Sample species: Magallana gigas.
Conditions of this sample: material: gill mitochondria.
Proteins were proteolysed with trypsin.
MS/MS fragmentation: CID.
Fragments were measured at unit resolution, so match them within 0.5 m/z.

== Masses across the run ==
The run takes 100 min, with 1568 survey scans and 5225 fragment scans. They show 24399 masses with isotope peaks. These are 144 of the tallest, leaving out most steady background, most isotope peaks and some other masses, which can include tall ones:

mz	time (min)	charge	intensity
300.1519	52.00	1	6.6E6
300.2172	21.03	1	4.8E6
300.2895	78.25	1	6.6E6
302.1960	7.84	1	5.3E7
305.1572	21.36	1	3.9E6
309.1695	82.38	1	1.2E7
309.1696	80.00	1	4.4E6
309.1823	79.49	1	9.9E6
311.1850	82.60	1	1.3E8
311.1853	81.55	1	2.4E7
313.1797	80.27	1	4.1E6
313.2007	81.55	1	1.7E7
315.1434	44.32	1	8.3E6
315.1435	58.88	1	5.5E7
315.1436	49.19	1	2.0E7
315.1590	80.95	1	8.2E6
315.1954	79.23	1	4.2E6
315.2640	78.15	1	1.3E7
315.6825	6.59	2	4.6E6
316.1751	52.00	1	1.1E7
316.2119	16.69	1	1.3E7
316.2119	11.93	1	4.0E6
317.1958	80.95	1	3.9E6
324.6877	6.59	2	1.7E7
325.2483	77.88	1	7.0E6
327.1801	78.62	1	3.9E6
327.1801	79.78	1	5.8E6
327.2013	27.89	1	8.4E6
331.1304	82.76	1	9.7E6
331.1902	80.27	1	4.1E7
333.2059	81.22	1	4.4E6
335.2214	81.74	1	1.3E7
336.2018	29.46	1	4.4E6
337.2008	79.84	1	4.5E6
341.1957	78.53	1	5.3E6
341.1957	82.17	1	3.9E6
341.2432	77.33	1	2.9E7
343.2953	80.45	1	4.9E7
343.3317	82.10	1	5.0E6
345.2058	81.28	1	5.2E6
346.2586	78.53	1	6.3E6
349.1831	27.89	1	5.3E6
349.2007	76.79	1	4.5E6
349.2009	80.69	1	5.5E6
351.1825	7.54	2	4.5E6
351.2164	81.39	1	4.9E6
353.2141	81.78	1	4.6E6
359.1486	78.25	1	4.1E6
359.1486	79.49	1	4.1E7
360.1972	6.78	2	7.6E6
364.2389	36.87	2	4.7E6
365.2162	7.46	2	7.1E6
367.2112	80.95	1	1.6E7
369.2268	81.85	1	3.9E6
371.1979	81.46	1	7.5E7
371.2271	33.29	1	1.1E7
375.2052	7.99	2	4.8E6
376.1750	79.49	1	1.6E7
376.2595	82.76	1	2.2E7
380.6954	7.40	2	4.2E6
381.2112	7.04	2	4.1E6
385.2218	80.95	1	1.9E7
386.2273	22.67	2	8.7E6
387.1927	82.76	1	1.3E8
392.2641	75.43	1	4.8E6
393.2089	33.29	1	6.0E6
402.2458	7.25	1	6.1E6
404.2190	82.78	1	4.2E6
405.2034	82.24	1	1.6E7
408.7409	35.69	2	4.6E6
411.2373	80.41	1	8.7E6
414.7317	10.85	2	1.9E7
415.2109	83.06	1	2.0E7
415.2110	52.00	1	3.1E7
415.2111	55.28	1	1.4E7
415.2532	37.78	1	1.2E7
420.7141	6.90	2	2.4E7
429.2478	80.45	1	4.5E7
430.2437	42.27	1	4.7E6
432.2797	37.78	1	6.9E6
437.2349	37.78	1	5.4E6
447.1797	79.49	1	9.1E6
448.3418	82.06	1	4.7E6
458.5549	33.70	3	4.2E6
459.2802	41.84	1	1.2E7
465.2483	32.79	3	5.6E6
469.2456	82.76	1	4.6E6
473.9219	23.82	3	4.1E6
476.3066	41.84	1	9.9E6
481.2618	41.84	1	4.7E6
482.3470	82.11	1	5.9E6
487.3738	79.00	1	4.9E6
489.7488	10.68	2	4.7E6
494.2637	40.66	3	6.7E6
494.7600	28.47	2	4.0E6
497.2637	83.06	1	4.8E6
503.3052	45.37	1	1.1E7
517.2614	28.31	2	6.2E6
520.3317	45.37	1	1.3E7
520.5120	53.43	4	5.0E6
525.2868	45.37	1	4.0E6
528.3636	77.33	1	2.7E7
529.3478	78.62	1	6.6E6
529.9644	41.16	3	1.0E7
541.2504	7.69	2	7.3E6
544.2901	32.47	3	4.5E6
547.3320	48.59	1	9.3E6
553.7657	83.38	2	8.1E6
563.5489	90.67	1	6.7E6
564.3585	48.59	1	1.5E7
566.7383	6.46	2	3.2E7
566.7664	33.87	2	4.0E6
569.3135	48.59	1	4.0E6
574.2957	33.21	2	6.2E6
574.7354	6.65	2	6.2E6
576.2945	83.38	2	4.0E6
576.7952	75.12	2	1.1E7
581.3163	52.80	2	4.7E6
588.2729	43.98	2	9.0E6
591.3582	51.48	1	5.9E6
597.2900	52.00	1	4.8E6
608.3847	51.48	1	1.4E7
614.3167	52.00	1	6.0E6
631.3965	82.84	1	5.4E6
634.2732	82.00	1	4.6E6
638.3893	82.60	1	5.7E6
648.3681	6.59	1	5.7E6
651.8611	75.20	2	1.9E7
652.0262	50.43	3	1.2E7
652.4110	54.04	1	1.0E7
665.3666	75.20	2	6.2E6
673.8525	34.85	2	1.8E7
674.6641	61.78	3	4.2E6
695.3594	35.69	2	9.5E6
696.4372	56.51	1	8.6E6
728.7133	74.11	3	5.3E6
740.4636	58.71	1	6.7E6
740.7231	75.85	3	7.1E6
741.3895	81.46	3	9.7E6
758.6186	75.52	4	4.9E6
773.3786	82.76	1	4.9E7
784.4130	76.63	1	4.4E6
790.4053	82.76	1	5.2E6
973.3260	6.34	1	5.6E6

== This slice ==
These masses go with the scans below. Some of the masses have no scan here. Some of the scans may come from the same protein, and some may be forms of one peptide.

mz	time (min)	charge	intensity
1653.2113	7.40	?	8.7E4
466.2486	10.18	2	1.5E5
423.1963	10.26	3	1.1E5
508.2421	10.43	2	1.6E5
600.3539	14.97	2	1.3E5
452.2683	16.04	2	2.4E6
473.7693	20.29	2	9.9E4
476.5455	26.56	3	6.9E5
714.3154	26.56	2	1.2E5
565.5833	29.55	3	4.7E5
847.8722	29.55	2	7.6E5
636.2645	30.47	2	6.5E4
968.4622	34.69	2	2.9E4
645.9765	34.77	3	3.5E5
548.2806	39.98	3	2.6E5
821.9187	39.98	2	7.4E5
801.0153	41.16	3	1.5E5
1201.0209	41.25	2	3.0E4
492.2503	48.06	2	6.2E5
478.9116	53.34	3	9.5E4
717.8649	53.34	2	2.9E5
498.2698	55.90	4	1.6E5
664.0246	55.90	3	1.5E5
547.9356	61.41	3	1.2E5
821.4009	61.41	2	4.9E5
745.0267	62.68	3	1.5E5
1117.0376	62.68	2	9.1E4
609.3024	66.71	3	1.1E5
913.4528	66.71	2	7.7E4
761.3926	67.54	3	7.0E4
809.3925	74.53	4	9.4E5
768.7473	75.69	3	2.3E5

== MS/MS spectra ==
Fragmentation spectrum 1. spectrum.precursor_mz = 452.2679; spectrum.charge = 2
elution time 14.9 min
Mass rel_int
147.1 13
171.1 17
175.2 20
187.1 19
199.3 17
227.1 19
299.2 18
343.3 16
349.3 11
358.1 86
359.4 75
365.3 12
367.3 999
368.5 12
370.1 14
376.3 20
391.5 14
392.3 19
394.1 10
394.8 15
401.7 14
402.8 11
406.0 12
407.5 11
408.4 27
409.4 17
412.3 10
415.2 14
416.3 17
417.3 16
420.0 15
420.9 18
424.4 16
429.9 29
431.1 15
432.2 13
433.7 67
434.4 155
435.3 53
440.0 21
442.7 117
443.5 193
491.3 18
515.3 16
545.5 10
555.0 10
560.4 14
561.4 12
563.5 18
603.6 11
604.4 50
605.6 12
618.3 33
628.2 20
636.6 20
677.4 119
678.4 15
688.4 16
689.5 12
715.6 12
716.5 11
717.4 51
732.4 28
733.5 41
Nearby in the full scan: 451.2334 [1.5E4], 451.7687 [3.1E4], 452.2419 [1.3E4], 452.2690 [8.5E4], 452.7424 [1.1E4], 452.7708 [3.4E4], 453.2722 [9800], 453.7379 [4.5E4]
Sequence: none found

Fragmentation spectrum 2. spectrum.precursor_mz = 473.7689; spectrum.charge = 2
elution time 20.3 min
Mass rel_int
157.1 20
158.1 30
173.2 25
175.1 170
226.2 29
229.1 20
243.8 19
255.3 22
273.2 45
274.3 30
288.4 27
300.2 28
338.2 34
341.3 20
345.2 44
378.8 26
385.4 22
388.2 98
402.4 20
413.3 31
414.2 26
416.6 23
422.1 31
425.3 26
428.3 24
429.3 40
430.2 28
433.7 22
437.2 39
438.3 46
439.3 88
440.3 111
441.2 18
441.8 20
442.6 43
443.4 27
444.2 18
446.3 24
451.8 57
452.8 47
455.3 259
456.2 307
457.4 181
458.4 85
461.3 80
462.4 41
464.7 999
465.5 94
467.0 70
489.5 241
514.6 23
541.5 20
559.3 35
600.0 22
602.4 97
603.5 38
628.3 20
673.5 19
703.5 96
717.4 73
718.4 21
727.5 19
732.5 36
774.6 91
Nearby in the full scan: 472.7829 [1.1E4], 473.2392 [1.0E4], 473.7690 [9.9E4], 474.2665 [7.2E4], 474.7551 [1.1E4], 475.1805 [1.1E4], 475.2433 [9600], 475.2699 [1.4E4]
Sequence: ATATLTNVR
Estimated probability: 99%
Runners-up: none
Peak annotations: 157.1 = y1-H2O, 173.2 = b2, 175.1 = y1, 226.2 = b3-H2O, 345.2 = b4, 388.2 = y3, 438.3 = y8++, 440.3 = b5-H2O, 441.2 = b5-H2O isotope, 458.4 = b5, 464.7 = prec-H2O++, 489.5 = y4, 559.3 = b6, 602.4 = y5, 603.5 = y5 isotope, 673.5 = b7, 703.5 = y6, 774.6 = y7

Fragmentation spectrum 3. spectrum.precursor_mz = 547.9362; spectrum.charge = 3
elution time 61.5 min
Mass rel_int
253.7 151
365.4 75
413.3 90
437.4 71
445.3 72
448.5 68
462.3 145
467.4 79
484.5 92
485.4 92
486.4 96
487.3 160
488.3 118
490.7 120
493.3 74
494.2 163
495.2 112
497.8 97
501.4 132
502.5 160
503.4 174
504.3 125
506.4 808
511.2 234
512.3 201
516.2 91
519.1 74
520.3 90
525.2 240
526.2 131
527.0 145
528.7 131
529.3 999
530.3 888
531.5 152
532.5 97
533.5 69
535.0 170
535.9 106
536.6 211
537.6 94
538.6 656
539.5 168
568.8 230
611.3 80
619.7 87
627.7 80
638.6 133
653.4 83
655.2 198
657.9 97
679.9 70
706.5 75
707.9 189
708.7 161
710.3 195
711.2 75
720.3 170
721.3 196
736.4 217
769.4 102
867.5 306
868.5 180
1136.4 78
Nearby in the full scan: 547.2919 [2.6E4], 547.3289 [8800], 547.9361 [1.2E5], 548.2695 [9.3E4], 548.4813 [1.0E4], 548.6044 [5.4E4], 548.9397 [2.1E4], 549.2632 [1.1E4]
Sequence: AVIELENYGM[+15.9949]PFSR
Estimated probability: 99%
Runners-up: none
Peak annotations: 253.7 = y4++, 413.3 = b4, 437.4 = y7++, 486.4 = b9-H2O++, 494.2 = y8++, 506.4 = y4, 568.8 = b10++, 653.4 = y5, 655.2 = b6, 679.9 = y11++, 710.3 = y6, 711.2 = y6 isotope, 736.4 = y12++, 769.4 = b7, 1136.4 = b10

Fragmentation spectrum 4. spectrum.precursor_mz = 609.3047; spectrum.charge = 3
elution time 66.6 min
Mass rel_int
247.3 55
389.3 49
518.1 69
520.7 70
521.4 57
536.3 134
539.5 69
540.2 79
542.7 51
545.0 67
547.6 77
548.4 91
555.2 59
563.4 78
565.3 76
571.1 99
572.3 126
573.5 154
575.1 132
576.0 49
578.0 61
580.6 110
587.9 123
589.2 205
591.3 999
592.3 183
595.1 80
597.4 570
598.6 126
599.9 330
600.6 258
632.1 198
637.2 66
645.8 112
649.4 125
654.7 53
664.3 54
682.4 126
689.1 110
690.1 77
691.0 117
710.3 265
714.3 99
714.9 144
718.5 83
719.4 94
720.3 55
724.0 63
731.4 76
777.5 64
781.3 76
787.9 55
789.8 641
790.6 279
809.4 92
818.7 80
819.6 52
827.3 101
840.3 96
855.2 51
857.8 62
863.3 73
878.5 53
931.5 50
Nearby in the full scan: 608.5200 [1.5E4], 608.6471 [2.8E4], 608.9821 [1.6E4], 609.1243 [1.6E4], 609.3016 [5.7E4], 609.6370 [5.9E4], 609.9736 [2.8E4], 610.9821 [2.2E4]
Sequence: ATSEAEAAFGNGALFLEK
Estimated probability: 99%
Runners-up: none
Peak annotations: 536.3 = y4, 548.4 = y10++, 571.1 = b6-H2O, 589.2 = b6 or b13++, 645.8 = b14++, 649.4 = y5, 710.3 = b15-H2O++ or y14-H2O++, 719.4 = y14++ or b15++, 731.4 = b8, 777.5 = y7, 827.3 = y16++, 840.3 = b17++, 878.5 = b9

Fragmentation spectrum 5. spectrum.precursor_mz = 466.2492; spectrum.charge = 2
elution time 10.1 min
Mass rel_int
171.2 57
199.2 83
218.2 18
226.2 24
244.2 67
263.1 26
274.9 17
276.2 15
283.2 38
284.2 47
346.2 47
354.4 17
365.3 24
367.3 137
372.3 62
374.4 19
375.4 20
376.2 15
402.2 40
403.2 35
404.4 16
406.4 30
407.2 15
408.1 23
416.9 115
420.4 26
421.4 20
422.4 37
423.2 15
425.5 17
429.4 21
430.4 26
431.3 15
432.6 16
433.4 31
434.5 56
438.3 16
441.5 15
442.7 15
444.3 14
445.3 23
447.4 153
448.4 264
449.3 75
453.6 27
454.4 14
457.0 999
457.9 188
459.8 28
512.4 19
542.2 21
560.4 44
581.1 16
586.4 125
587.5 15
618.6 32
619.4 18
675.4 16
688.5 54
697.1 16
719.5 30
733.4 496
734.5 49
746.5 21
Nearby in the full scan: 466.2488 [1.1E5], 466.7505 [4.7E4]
Sequence: VVM[+15.9949]DVQPK
Estimated probability: 95%
Runners-up: none
Peak annotations: 171.2 = a2, 199.2 = b2, 226.2 = y2-H2O, 244.2 = y2, 346.2 = b3, 367.3 = y6++, 372.3 = y3, 416.9 = y7++, 457.0 = prec-H2O++, 560.4 = b5, 586.4 = y5, 587.5 = y5 isotope, 688.5 = b6, 733.4 = y6, 734.5 = y6 isotope

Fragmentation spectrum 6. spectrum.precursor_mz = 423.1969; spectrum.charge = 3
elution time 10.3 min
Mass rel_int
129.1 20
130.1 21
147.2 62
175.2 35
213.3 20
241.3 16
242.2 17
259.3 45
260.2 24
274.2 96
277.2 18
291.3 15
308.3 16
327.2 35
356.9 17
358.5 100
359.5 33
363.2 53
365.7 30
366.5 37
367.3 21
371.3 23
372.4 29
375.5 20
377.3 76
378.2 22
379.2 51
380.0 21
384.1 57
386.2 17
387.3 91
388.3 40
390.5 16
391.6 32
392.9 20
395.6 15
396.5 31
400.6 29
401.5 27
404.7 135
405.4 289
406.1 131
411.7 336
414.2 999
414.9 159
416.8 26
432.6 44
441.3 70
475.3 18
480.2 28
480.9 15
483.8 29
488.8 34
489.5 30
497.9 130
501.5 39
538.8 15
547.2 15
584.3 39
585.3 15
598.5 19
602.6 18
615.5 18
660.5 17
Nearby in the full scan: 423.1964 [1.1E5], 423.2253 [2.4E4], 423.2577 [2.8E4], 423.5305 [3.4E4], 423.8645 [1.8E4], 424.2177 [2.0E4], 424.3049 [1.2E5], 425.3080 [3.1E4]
Sequence: KM[+15.9949]M[+15.9949]DDNNLVR
Estimated probability: 70%
Runners-up: none
Peak annotations: 175.2 = y1, 274.2 = y2, 327.2 = b5++, 387.3 = y3, 405.4 = b3-H2O, 414.2 = y7-H2O++, 441.3 = b7++, 497.9 = b8++

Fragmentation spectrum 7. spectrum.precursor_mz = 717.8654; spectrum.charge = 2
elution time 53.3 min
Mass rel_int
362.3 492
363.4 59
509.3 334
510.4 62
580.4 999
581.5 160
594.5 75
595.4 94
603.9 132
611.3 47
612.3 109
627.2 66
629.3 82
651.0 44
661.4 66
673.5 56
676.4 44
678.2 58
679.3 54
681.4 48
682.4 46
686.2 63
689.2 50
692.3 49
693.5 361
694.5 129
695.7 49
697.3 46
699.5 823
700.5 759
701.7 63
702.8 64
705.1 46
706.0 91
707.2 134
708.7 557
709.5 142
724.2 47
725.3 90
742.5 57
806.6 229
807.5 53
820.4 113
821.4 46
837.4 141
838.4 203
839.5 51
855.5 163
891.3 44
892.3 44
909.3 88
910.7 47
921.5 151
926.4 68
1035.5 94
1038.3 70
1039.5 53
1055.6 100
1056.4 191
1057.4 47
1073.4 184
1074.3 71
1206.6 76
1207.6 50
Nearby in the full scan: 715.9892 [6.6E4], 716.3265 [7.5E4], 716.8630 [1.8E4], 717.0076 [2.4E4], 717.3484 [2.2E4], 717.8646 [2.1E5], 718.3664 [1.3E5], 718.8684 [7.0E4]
Sequence: LDGNNDLIAFSQK
Estimated probability: 99%
Runners-up: none
Peak annotations: 362.3 = y3, 363.4 = y3 isotope, 509.3 = y4, 510.4 = y4 isotope, 580.4 = y5, 581.5 = y5 isotope, 603.9 = y11++, 611.3 = b6-H2O, 612.3 = b6-NH3, 629.3 = b6, 661.4 = y12++, 676.4 = y6-NH3, 693.5 = y6, 694.5 = y6 isotope, 708.7 = prec-H2O++, 725.3 = b7-NH3, 742.5 = b7, 806.6 = y7, 807.5 = y7 isotope, 837.4 = b8-H2O, 838.4 = b8-NH3, 839.5 = b8-NH3 isotope, 855.5 = b8, 921.5 = y8, 926.4 = b9, 1035.5 = y9, 1055.6 = b10-H2O, 1073.4 = b10, 1074.3 = b10 isotope, 1206.6 = y11, 1207.6 = y11 isotope

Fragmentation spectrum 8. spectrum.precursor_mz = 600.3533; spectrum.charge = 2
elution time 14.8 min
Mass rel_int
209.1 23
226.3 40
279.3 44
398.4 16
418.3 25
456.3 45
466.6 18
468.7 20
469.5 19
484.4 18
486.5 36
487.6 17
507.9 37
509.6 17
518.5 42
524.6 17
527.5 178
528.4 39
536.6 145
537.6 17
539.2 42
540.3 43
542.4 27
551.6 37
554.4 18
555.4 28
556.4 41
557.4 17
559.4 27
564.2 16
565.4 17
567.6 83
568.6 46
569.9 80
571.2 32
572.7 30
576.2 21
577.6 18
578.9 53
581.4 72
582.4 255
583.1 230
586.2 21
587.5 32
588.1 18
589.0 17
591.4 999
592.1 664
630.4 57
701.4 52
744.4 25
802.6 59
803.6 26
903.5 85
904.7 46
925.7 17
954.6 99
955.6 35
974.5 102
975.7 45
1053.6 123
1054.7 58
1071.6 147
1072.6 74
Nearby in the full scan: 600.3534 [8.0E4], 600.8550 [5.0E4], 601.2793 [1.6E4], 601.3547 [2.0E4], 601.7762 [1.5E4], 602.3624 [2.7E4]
Sequence: KPATTASSPLVK
Estimated probability: 99%
Runners-up: none
Peak annotations: 209.1 = b2-NH3, 226.3 = b2, 279.3 = b3-H2O, 456.3 = y4, 527.5 = b11++ or y11-H2O++, 536.6 = y11++, 591.4 = prec-H2O++, 630.4 = y6, 701.4 = y7, 744.4 = b8, 802.6 = y8, 803.6 = y8 isotope, 903.5 = y9, 904.7 = y9 isotope, 954.6 = b10, 955.6 = b10 isotope, 974.5 = y10, 1053.6 = b11, 1054.7 = b11 isotope, 1071.6 = y11, 1072.6 = y11 isotope

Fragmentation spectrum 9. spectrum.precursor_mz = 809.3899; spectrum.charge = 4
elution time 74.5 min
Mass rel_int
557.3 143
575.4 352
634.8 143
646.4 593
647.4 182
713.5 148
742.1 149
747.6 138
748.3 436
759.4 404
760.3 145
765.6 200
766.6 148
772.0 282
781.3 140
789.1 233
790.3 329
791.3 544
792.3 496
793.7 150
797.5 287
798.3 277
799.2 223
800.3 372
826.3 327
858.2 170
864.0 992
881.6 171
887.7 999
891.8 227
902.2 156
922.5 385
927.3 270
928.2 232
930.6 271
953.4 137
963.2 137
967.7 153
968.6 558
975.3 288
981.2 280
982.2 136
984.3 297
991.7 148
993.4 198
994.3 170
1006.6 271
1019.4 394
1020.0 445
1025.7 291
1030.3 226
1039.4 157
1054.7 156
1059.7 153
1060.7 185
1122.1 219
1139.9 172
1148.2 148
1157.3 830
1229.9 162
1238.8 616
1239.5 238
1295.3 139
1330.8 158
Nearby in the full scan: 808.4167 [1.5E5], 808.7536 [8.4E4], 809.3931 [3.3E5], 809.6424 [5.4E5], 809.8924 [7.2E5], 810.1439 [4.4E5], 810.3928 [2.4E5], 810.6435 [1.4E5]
Sequence: VLTEAGTKEDEYM[+15.9949]IGEAIAGM[+15.9949]AYLAELDAK
Estimated probability: 90%
Runners-up: none
Peak annotations: 575.4 = y5, 634.8 = y12++, 646.4 = y6, 647.4 = y6 isotope, 759.4 = y7, 760.3 = y7 isotope, 791.3 = y15++, 922.5 = y8, 984.3 = b18++, 1019.4 = b19++, 1148.2 = b22-H2O++, 1157.3 = b22++, 1238.8 = b23++, 1295.3 = b24++, 1330.8 = b25++

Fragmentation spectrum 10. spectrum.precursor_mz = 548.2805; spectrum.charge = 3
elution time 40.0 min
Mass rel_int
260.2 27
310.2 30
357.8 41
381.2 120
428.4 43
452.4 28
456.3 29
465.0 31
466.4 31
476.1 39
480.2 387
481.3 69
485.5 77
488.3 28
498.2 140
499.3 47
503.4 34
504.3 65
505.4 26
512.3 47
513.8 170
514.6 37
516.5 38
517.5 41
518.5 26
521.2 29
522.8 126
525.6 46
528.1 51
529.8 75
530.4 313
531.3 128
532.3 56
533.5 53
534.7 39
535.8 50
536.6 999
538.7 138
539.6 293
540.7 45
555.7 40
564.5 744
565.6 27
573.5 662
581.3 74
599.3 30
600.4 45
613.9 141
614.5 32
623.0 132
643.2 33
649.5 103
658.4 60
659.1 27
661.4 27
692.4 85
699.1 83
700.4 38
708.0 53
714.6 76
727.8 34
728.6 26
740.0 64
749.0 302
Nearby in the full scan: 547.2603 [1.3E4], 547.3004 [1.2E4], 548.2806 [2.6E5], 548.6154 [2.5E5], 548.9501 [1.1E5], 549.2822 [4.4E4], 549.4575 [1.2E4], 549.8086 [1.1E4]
Sequence: EVVAVTGDGTNDGPALK
Estimated probability: 99%
Runners-up: none
Peak annotations: 498.2 = b5, 499.3 = b5 isotope, 564.5 = y12-H2O++, 573.5 = y12++, 600.4 = y6, 623.0 = y13++, 649.5 = y14-H2O++, 692.4 = b15++, 699.1 = y15-H2O++, 714.6 = y7, 749.0 = b16++

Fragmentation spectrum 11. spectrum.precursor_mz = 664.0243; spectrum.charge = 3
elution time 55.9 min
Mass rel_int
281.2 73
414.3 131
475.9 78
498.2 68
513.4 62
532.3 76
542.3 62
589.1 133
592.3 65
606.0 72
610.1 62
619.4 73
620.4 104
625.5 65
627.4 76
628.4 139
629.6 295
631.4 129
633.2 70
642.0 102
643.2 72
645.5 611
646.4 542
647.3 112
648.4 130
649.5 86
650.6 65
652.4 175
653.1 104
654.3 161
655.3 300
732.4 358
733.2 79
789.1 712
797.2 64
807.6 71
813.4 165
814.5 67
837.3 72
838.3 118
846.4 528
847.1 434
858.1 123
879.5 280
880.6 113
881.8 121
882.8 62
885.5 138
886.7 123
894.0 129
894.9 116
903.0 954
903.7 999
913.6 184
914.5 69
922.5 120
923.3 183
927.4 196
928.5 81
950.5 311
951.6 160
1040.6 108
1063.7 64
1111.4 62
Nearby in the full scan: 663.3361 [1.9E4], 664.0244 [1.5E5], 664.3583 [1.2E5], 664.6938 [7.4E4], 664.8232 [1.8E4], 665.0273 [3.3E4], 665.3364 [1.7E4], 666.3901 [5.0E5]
Sequence: GKLDGNNDLIAFSQKLEK
Estimated probability: 99%
Runners-up: none
Peak annotations: 281.2 = b3-H2O, 414.3 = b4, 475.9 = y8++, 532.3 = y9++, 589.1 = y10++, 627.4 = y5-H2O, 628.4 = y5-NH3, 645.5 = y5, 732.4 = y6, 733.2 = y6 isotope, 789.1 = y14++, 846.4 = y15++, 858.1 = b16++, 879.5 = y7, 880.6 = y7 isotope, 894.0 = y16-H2O++, 903.0 = y16++, 913.6 = b17-H2O++, 922.5 = b17++, 927.4 = b9, 928.5 = b9 isotope, 950.5 = y8, 951.6 = y8 isotope, 1040.6 = b10, 1063.7 = y9

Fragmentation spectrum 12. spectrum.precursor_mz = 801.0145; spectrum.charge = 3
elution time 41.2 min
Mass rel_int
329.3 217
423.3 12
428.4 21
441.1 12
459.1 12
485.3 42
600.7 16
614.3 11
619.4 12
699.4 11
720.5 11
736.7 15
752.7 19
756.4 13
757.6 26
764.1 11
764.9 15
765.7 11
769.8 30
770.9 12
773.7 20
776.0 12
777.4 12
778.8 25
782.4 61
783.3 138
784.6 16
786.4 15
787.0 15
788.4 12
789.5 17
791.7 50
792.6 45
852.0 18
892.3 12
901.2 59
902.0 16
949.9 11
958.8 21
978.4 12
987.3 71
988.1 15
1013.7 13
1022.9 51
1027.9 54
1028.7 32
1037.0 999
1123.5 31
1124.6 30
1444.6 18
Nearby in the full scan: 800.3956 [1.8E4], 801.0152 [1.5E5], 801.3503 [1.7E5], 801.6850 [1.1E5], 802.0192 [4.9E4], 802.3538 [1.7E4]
Sequence: QQEVEEDQEEEAEEVDGVPGR
Estimated probability: 90%
Runners-up: none
Peak annotations: 329.3 = y3, 428.4 = y4, 987.3 = b17++, 1027.9 = b18-H2O++, 1028.7 = y10, 1037.0 = b18++

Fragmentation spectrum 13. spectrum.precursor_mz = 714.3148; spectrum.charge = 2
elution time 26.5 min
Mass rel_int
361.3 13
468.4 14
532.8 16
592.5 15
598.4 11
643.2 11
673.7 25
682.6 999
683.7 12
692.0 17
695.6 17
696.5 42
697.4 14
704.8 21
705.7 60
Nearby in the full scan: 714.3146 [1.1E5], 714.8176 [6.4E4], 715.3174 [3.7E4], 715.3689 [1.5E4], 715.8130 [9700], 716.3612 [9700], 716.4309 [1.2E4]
Sequence: SM[+15.9949]EEVDENFRR
Estimated probability: 90%
Runners-up: none
Peak annotations: no ion series assigned

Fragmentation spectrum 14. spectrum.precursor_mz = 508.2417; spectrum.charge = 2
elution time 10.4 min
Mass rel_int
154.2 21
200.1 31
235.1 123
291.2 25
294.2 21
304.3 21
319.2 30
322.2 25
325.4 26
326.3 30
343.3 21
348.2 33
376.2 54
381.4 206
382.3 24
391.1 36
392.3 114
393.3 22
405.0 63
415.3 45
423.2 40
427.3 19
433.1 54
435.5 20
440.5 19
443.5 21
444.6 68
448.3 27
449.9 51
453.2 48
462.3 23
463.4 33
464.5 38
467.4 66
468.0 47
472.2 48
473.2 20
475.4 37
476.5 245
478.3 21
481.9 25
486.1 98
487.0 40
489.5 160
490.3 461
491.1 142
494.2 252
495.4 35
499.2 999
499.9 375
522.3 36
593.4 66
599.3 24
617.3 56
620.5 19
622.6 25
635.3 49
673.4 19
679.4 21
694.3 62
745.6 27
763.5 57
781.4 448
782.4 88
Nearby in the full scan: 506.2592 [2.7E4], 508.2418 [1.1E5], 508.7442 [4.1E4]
Sequence: SM[+15.9949]STVISM[+15.9949]K
Estimated probability: 99%
Runners-up: none
Peak annotations: 235.1 = b2, 322.2 = b3, 381.4 = y3, 382.3 = y3 isotope, 405.0 = b4-H2O, 423.2 = b4, 494.2 = y4, 495.4 = y4 isotope, 499.2 = prec-H2O++, 522.3 = b5, 593.4 = y5, 617.3 = b6-H2O, 635.3 = b6, 781.4 = y7, 782.4 = y7 isotope

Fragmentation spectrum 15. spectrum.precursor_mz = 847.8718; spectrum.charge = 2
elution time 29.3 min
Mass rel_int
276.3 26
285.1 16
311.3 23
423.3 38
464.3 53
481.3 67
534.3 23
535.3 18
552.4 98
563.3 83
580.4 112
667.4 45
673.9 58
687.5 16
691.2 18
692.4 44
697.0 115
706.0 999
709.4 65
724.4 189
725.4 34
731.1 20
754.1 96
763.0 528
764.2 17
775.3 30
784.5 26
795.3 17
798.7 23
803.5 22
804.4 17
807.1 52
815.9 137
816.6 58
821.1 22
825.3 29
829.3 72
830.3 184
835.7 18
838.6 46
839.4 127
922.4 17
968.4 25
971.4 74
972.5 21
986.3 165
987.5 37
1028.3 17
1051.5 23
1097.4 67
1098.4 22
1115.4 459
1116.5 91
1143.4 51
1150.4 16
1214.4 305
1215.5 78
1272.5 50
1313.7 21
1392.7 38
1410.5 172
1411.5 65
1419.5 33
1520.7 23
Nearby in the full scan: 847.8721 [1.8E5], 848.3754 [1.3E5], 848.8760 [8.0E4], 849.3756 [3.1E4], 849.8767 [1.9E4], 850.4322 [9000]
Sequence: VANPVVEM[+15.9949]DGDEM[+15.9949]TR
Estimated probability: 99%
Runners-up: none
Peak annotations: 276.3 = y2, 285.1 = b3, 423.3 = y3, 464.3 = b5-NH3, 481.3 = b5, 534.3 = y4-H2O, 552.4 = a6 or y4, 563.3 = b6-NH3, 580.4 = b6, 667.4 = y5, 692.4 = b7-NH3, 697.0 = y12-H2O++, 706.0 = y12++, 709.4 = b7, 724.4 = y6, 725.4 = y6 isotope, 754.1 = y13-H2O++, 763.0 = y13++, 968.4 = y8-H2O, 971.4 = b9, 972.5 = b9 isotope, 986.3 = y8, 987.5 = y8 isotope, 1097.4 = y9-H2O, 1115.4 = y9, 1116.5 = y9 isotope, 1143.4 = b11, 1214.4 = y10, 1215.5 = y10 isotope, 1272.5 = b12, 1313.7 = y11, 1410.5 = y12, 1411.5 = y12 isotope, 1419.5 = b13, 1520.7 = b14

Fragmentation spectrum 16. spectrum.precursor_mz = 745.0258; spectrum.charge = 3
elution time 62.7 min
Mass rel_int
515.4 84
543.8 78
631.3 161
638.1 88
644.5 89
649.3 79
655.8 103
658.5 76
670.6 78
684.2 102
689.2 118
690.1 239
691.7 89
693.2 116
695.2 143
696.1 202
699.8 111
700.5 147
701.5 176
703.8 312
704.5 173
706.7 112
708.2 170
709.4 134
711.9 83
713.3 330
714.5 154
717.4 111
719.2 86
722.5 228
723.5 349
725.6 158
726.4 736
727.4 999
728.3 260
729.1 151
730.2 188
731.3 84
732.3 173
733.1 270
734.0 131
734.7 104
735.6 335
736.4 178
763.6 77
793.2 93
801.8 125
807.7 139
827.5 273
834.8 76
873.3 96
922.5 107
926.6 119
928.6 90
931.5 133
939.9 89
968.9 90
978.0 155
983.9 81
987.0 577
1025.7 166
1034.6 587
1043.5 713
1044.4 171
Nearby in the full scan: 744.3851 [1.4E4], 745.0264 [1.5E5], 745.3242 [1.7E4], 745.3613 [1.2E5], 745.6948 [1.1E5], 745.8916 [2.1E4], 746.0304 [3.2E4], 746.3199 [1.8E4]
Sequence: ASPSTASSAGNIM[+15.9949]NTPVLQELE
Estimated probability: 90%
Runners-up: none
Peak annotations: 631.3 = y5, 689.2 = b8, 703.8 = b15++, 730.2 = y6, 731.3 = y6 isotope, 801.8 = b17++, 827.5 = y7, 922.5 = b19++, 928.6 = y8, 931.5 = b11, 987.0 = b20++, 1034.6 = b21-H2O++, 1043.5 = b21++

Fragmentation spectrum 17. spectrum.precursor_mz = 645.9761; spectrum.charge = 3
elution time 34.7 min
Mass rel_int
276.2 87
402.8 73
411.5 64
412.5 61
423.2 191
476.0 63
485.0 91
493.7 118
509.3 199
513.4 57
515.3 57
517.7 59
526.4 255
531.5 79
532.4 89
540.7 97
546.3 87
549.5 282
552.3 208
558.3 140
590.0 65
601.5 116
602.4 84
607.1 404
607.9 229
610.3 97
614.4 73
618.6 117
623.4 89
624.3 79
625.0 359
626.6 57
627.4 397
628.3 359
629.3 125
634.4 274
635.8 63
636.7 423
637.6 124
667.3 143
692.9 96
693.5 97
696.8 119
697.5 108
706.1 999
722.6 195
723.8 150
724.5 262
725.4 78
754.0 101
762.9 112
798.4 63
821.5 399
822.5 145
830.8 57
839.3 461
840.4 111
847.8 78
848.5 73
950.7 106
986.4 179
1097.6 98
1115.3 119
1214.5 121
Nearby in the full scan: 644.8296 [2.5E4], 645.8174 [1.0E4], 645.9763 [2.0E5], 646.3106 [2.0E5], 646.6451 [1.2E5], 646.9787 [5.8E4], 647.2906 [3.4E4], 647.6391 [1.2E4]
Compared with scan 15, the neutral mass is about 241.18 Da heavier. Recurring here: scan 15's y2, y3, y5, y8, y9, y10, y12++ and y13++. Moved by the same mass: that scan's b3 to 526.4 (b5 here), b5 to 722.6 (b7 here), b6 to 821.5 (b8 here), b7 to 950.7 (b9 here).
Sequence: IKVANPVVEM[+15.9949]DGDEM[+15.9949]TR
Estimated probability: 99%
Runners-up: none
Peak annotations: 276.2 = y2, 411.5 = b8++, 423.2 = y3, 476.0 = b9++, 493.7 = y8++, 509.3 = b5-NH3, 526.4 = b5, 549.5 = b10++, 552.3 = y4, 558.3 = y9++, 607.1 = b11++, 623.4 = b6, 667.3 = y5, 692.9 = b13++, 696.8 = y12-H2O++, 706.1 = y12++, 722.6 = b7, 754.0 = y13-H2O++, 762.9 = y13++, 798.4 = y14++, 821.5 = b8, 822.5 = b8 isotope, 830.8 = b15++, 839.3 = y7, 840.4 = y7 isotope, 847.8 = y15++, 950.7 = b9, 986.4 = y8, 1097.6 = b10, 1115.3 = y9, 1214.5 = y10

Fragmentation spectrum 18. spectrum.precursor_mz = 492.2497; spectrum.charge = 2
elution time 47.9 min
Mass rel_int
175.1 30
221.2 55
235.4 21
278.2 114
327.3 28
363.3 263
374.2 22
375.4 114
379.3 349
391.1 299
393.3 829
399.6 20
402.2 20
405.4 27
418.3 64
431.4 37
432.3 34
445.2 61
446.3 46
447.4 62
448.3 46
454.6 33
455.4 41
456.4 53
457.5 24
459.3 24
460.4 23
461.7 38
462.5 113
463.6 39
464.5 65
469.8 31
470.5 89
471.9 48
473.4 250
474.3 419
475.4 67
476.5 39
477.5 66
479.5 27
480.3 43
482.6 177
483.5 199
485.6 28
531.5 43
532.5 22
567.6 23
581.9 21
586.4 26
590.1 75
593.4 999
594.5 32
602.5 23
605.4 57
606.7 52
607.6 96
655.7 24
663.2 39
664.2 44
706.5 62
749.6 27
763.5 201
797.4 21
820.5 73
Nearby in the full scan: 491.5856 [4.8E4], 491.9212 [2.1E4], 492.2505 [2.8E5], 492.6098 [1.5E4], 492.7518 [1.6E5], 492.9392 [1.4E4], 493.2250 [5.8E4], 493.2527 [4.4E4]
Sequence: unknown

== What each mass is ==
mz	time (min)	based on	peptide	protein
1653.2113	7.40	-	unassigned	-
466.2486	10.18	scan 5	VVM[+15.9949]DVQPK	Calponin-homology (CH) domain-containing protein (A0A8W8IQJ7)
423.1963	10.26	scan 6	KM[+15.9949]M[+15.9949]DDNNLVR (uncertain)	Calcium-transporting ATPase (A0A8W8LZZ6), if the peptide is right
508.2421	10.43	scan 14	SM[+15.9949]STVISM[+15.9949]K	Calcium-transporting ATPase (A0A8W8LZZ6)
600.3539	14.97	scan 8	KPATTASSPLVK	Calcium-transporting ATPase (A0A8W8LZZ6)
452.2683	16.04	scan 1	unassigned	-
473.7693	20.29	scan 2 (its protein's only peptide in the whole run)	ATATLTNVR	Zonadhesin (K1QWY3) (rests on one peptide)
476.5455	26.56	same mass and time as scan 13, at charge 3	SM[+15.9949]EEVDENFRR	Pyruvate carboxylase (A0A8W8HSZ2)
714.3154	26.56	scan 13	SM[+15.9949]EEVDENFRR	Pyruvate carboxylase (A0A8W8HSZ2)
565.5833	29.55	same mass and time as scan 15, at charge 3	VANPVVEM[+15.9949]DGDEM[+15.9949]TR	Isocitrate dehydrogenase [NADP] (A0A8W8N8J8)
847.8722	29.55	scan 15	VANPVVEM[+15.9949]DGDEM[+15.9949]TR	Isocitrate dehydrogenase [NADP] (A0A8W8N8J8)
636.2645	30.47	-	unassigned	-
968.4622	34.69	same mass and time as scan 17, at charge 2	IKVANPVVEM[+15.9949]DGDEM[+15.9949]TR	Isocitrate dehydrogenase [NADP] (A0A8W8N8J8)
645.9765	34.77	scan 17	IKVANPVVEM[+15.9949]DGDEM[+15.9949]TR	Isocitrate dehydrogenase [NADP] (A0A8W8N8J8)
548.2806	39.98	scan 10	EVVAVTGDGTNDGPALK	Calcium-transporting ATPase (A0A8W8LZZ6)
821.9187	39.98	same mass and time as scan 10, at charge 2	EVVAVTGDGTNDGPALK	Calcium-transporting ATPase (A0A8W8LZZ6)
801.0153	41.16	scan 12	QQEVEEDQEEEAEEVDGVPGR	Calcium-transporting ATPase (A0A8W8LZZ6)
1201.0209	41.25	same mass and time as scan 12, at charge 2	QQEVEEDQEEEAEEVDGVPGR	Calcium-transporting ATPase (A0A8W8LZZ6)
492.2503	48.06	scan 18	unassigned	-
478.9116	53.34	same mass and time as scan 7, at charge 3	LDGNNDLIAFSQK	Isocitrate dehydrogenase [NADP] (A0A8W8N8J8)
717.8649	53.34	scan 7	LDGNNDLIAFSQK	Isocitrate dehydrogenase [NADP] (A0A8W8N8J8)
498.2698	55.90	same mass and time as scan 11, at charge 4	GKLDGNNDLIAFSQKLEK	Isocitrate dehydrogenase [NADP] (A0A8W8N8J8)
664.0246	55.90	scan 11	GKLDGNNDLIAFSQKLEK	Isocitrate dehydrogenase [NADP] (A0A8W8N8J8)
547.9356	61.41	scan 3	AVIELENYGM[+15.9949]PFSR	Succinate dehydrogenase [ubiquinone] flavoprotein subunit, mitochondrial (K1R115)
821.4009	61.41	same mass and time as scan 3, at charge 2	AVIELENYGM[+15.9949]PFSR	Succinate dehydrogenase [ubiquinone] flavoprotein subunit, mitochondrial (K1R115)
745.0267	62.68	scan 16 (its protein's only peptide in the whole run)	ASPSTASSAGNIM[+15.9949]NTPVLQELE	Cytochrome b-c1 complex subunit 2, mitochondrial (K1QLS3) (rests on one peptide)
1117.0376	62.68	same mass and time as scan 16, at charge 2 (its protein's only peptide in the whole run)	ASPSTASSAGNIM[+15.9949]NTPVLQELE	Cytochrome b-c1 complex subunit 2, mitochondrial (K1QLS3) (rests on one peptide)
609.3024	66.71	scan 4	ATSEAEAAFGNGALFLEK	Pyruvate carboxylase (A0A8W8HSZ2)
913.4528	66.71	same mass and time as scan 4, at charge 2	ATSEAEAAFGNGALFLEK	Pyruvate carboxylase (A0A8W8HSZ2)
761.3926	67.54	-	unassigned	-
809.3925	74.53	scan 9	VLTEAGTKEDEYM[+15.9949]IGEAIAGM[+15.9949]AYLAELDAK	Uncharacterized protein (A0A8W8M9W7)
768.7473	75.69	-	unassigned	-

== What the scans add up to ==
- Scans 4 and 13: 2 peptides of Pyruvate carboxylase (A0A8W8HSZ2, Magallana gigas). These scans cover residues 226-254 of its 1220 residues.
- Scans 7, 11, 15 and 17: 4 peptides of Isocitrate dehydrogenase [NADP] (A0A8W8N8J8, Magallana gigas). These scans cover residues 41-57 and 380-397 of its 444 residues.
- Scans 8, 10, 12 and 14: 4 peptides of Calcium-transporting ATPase (A0A8W8LZZ6, Magallana gigas). These scans cover residues 598-606, 815-831, 1103-1123 and 1175-1186 of its 1198 residues. Scan 6 may belong here too.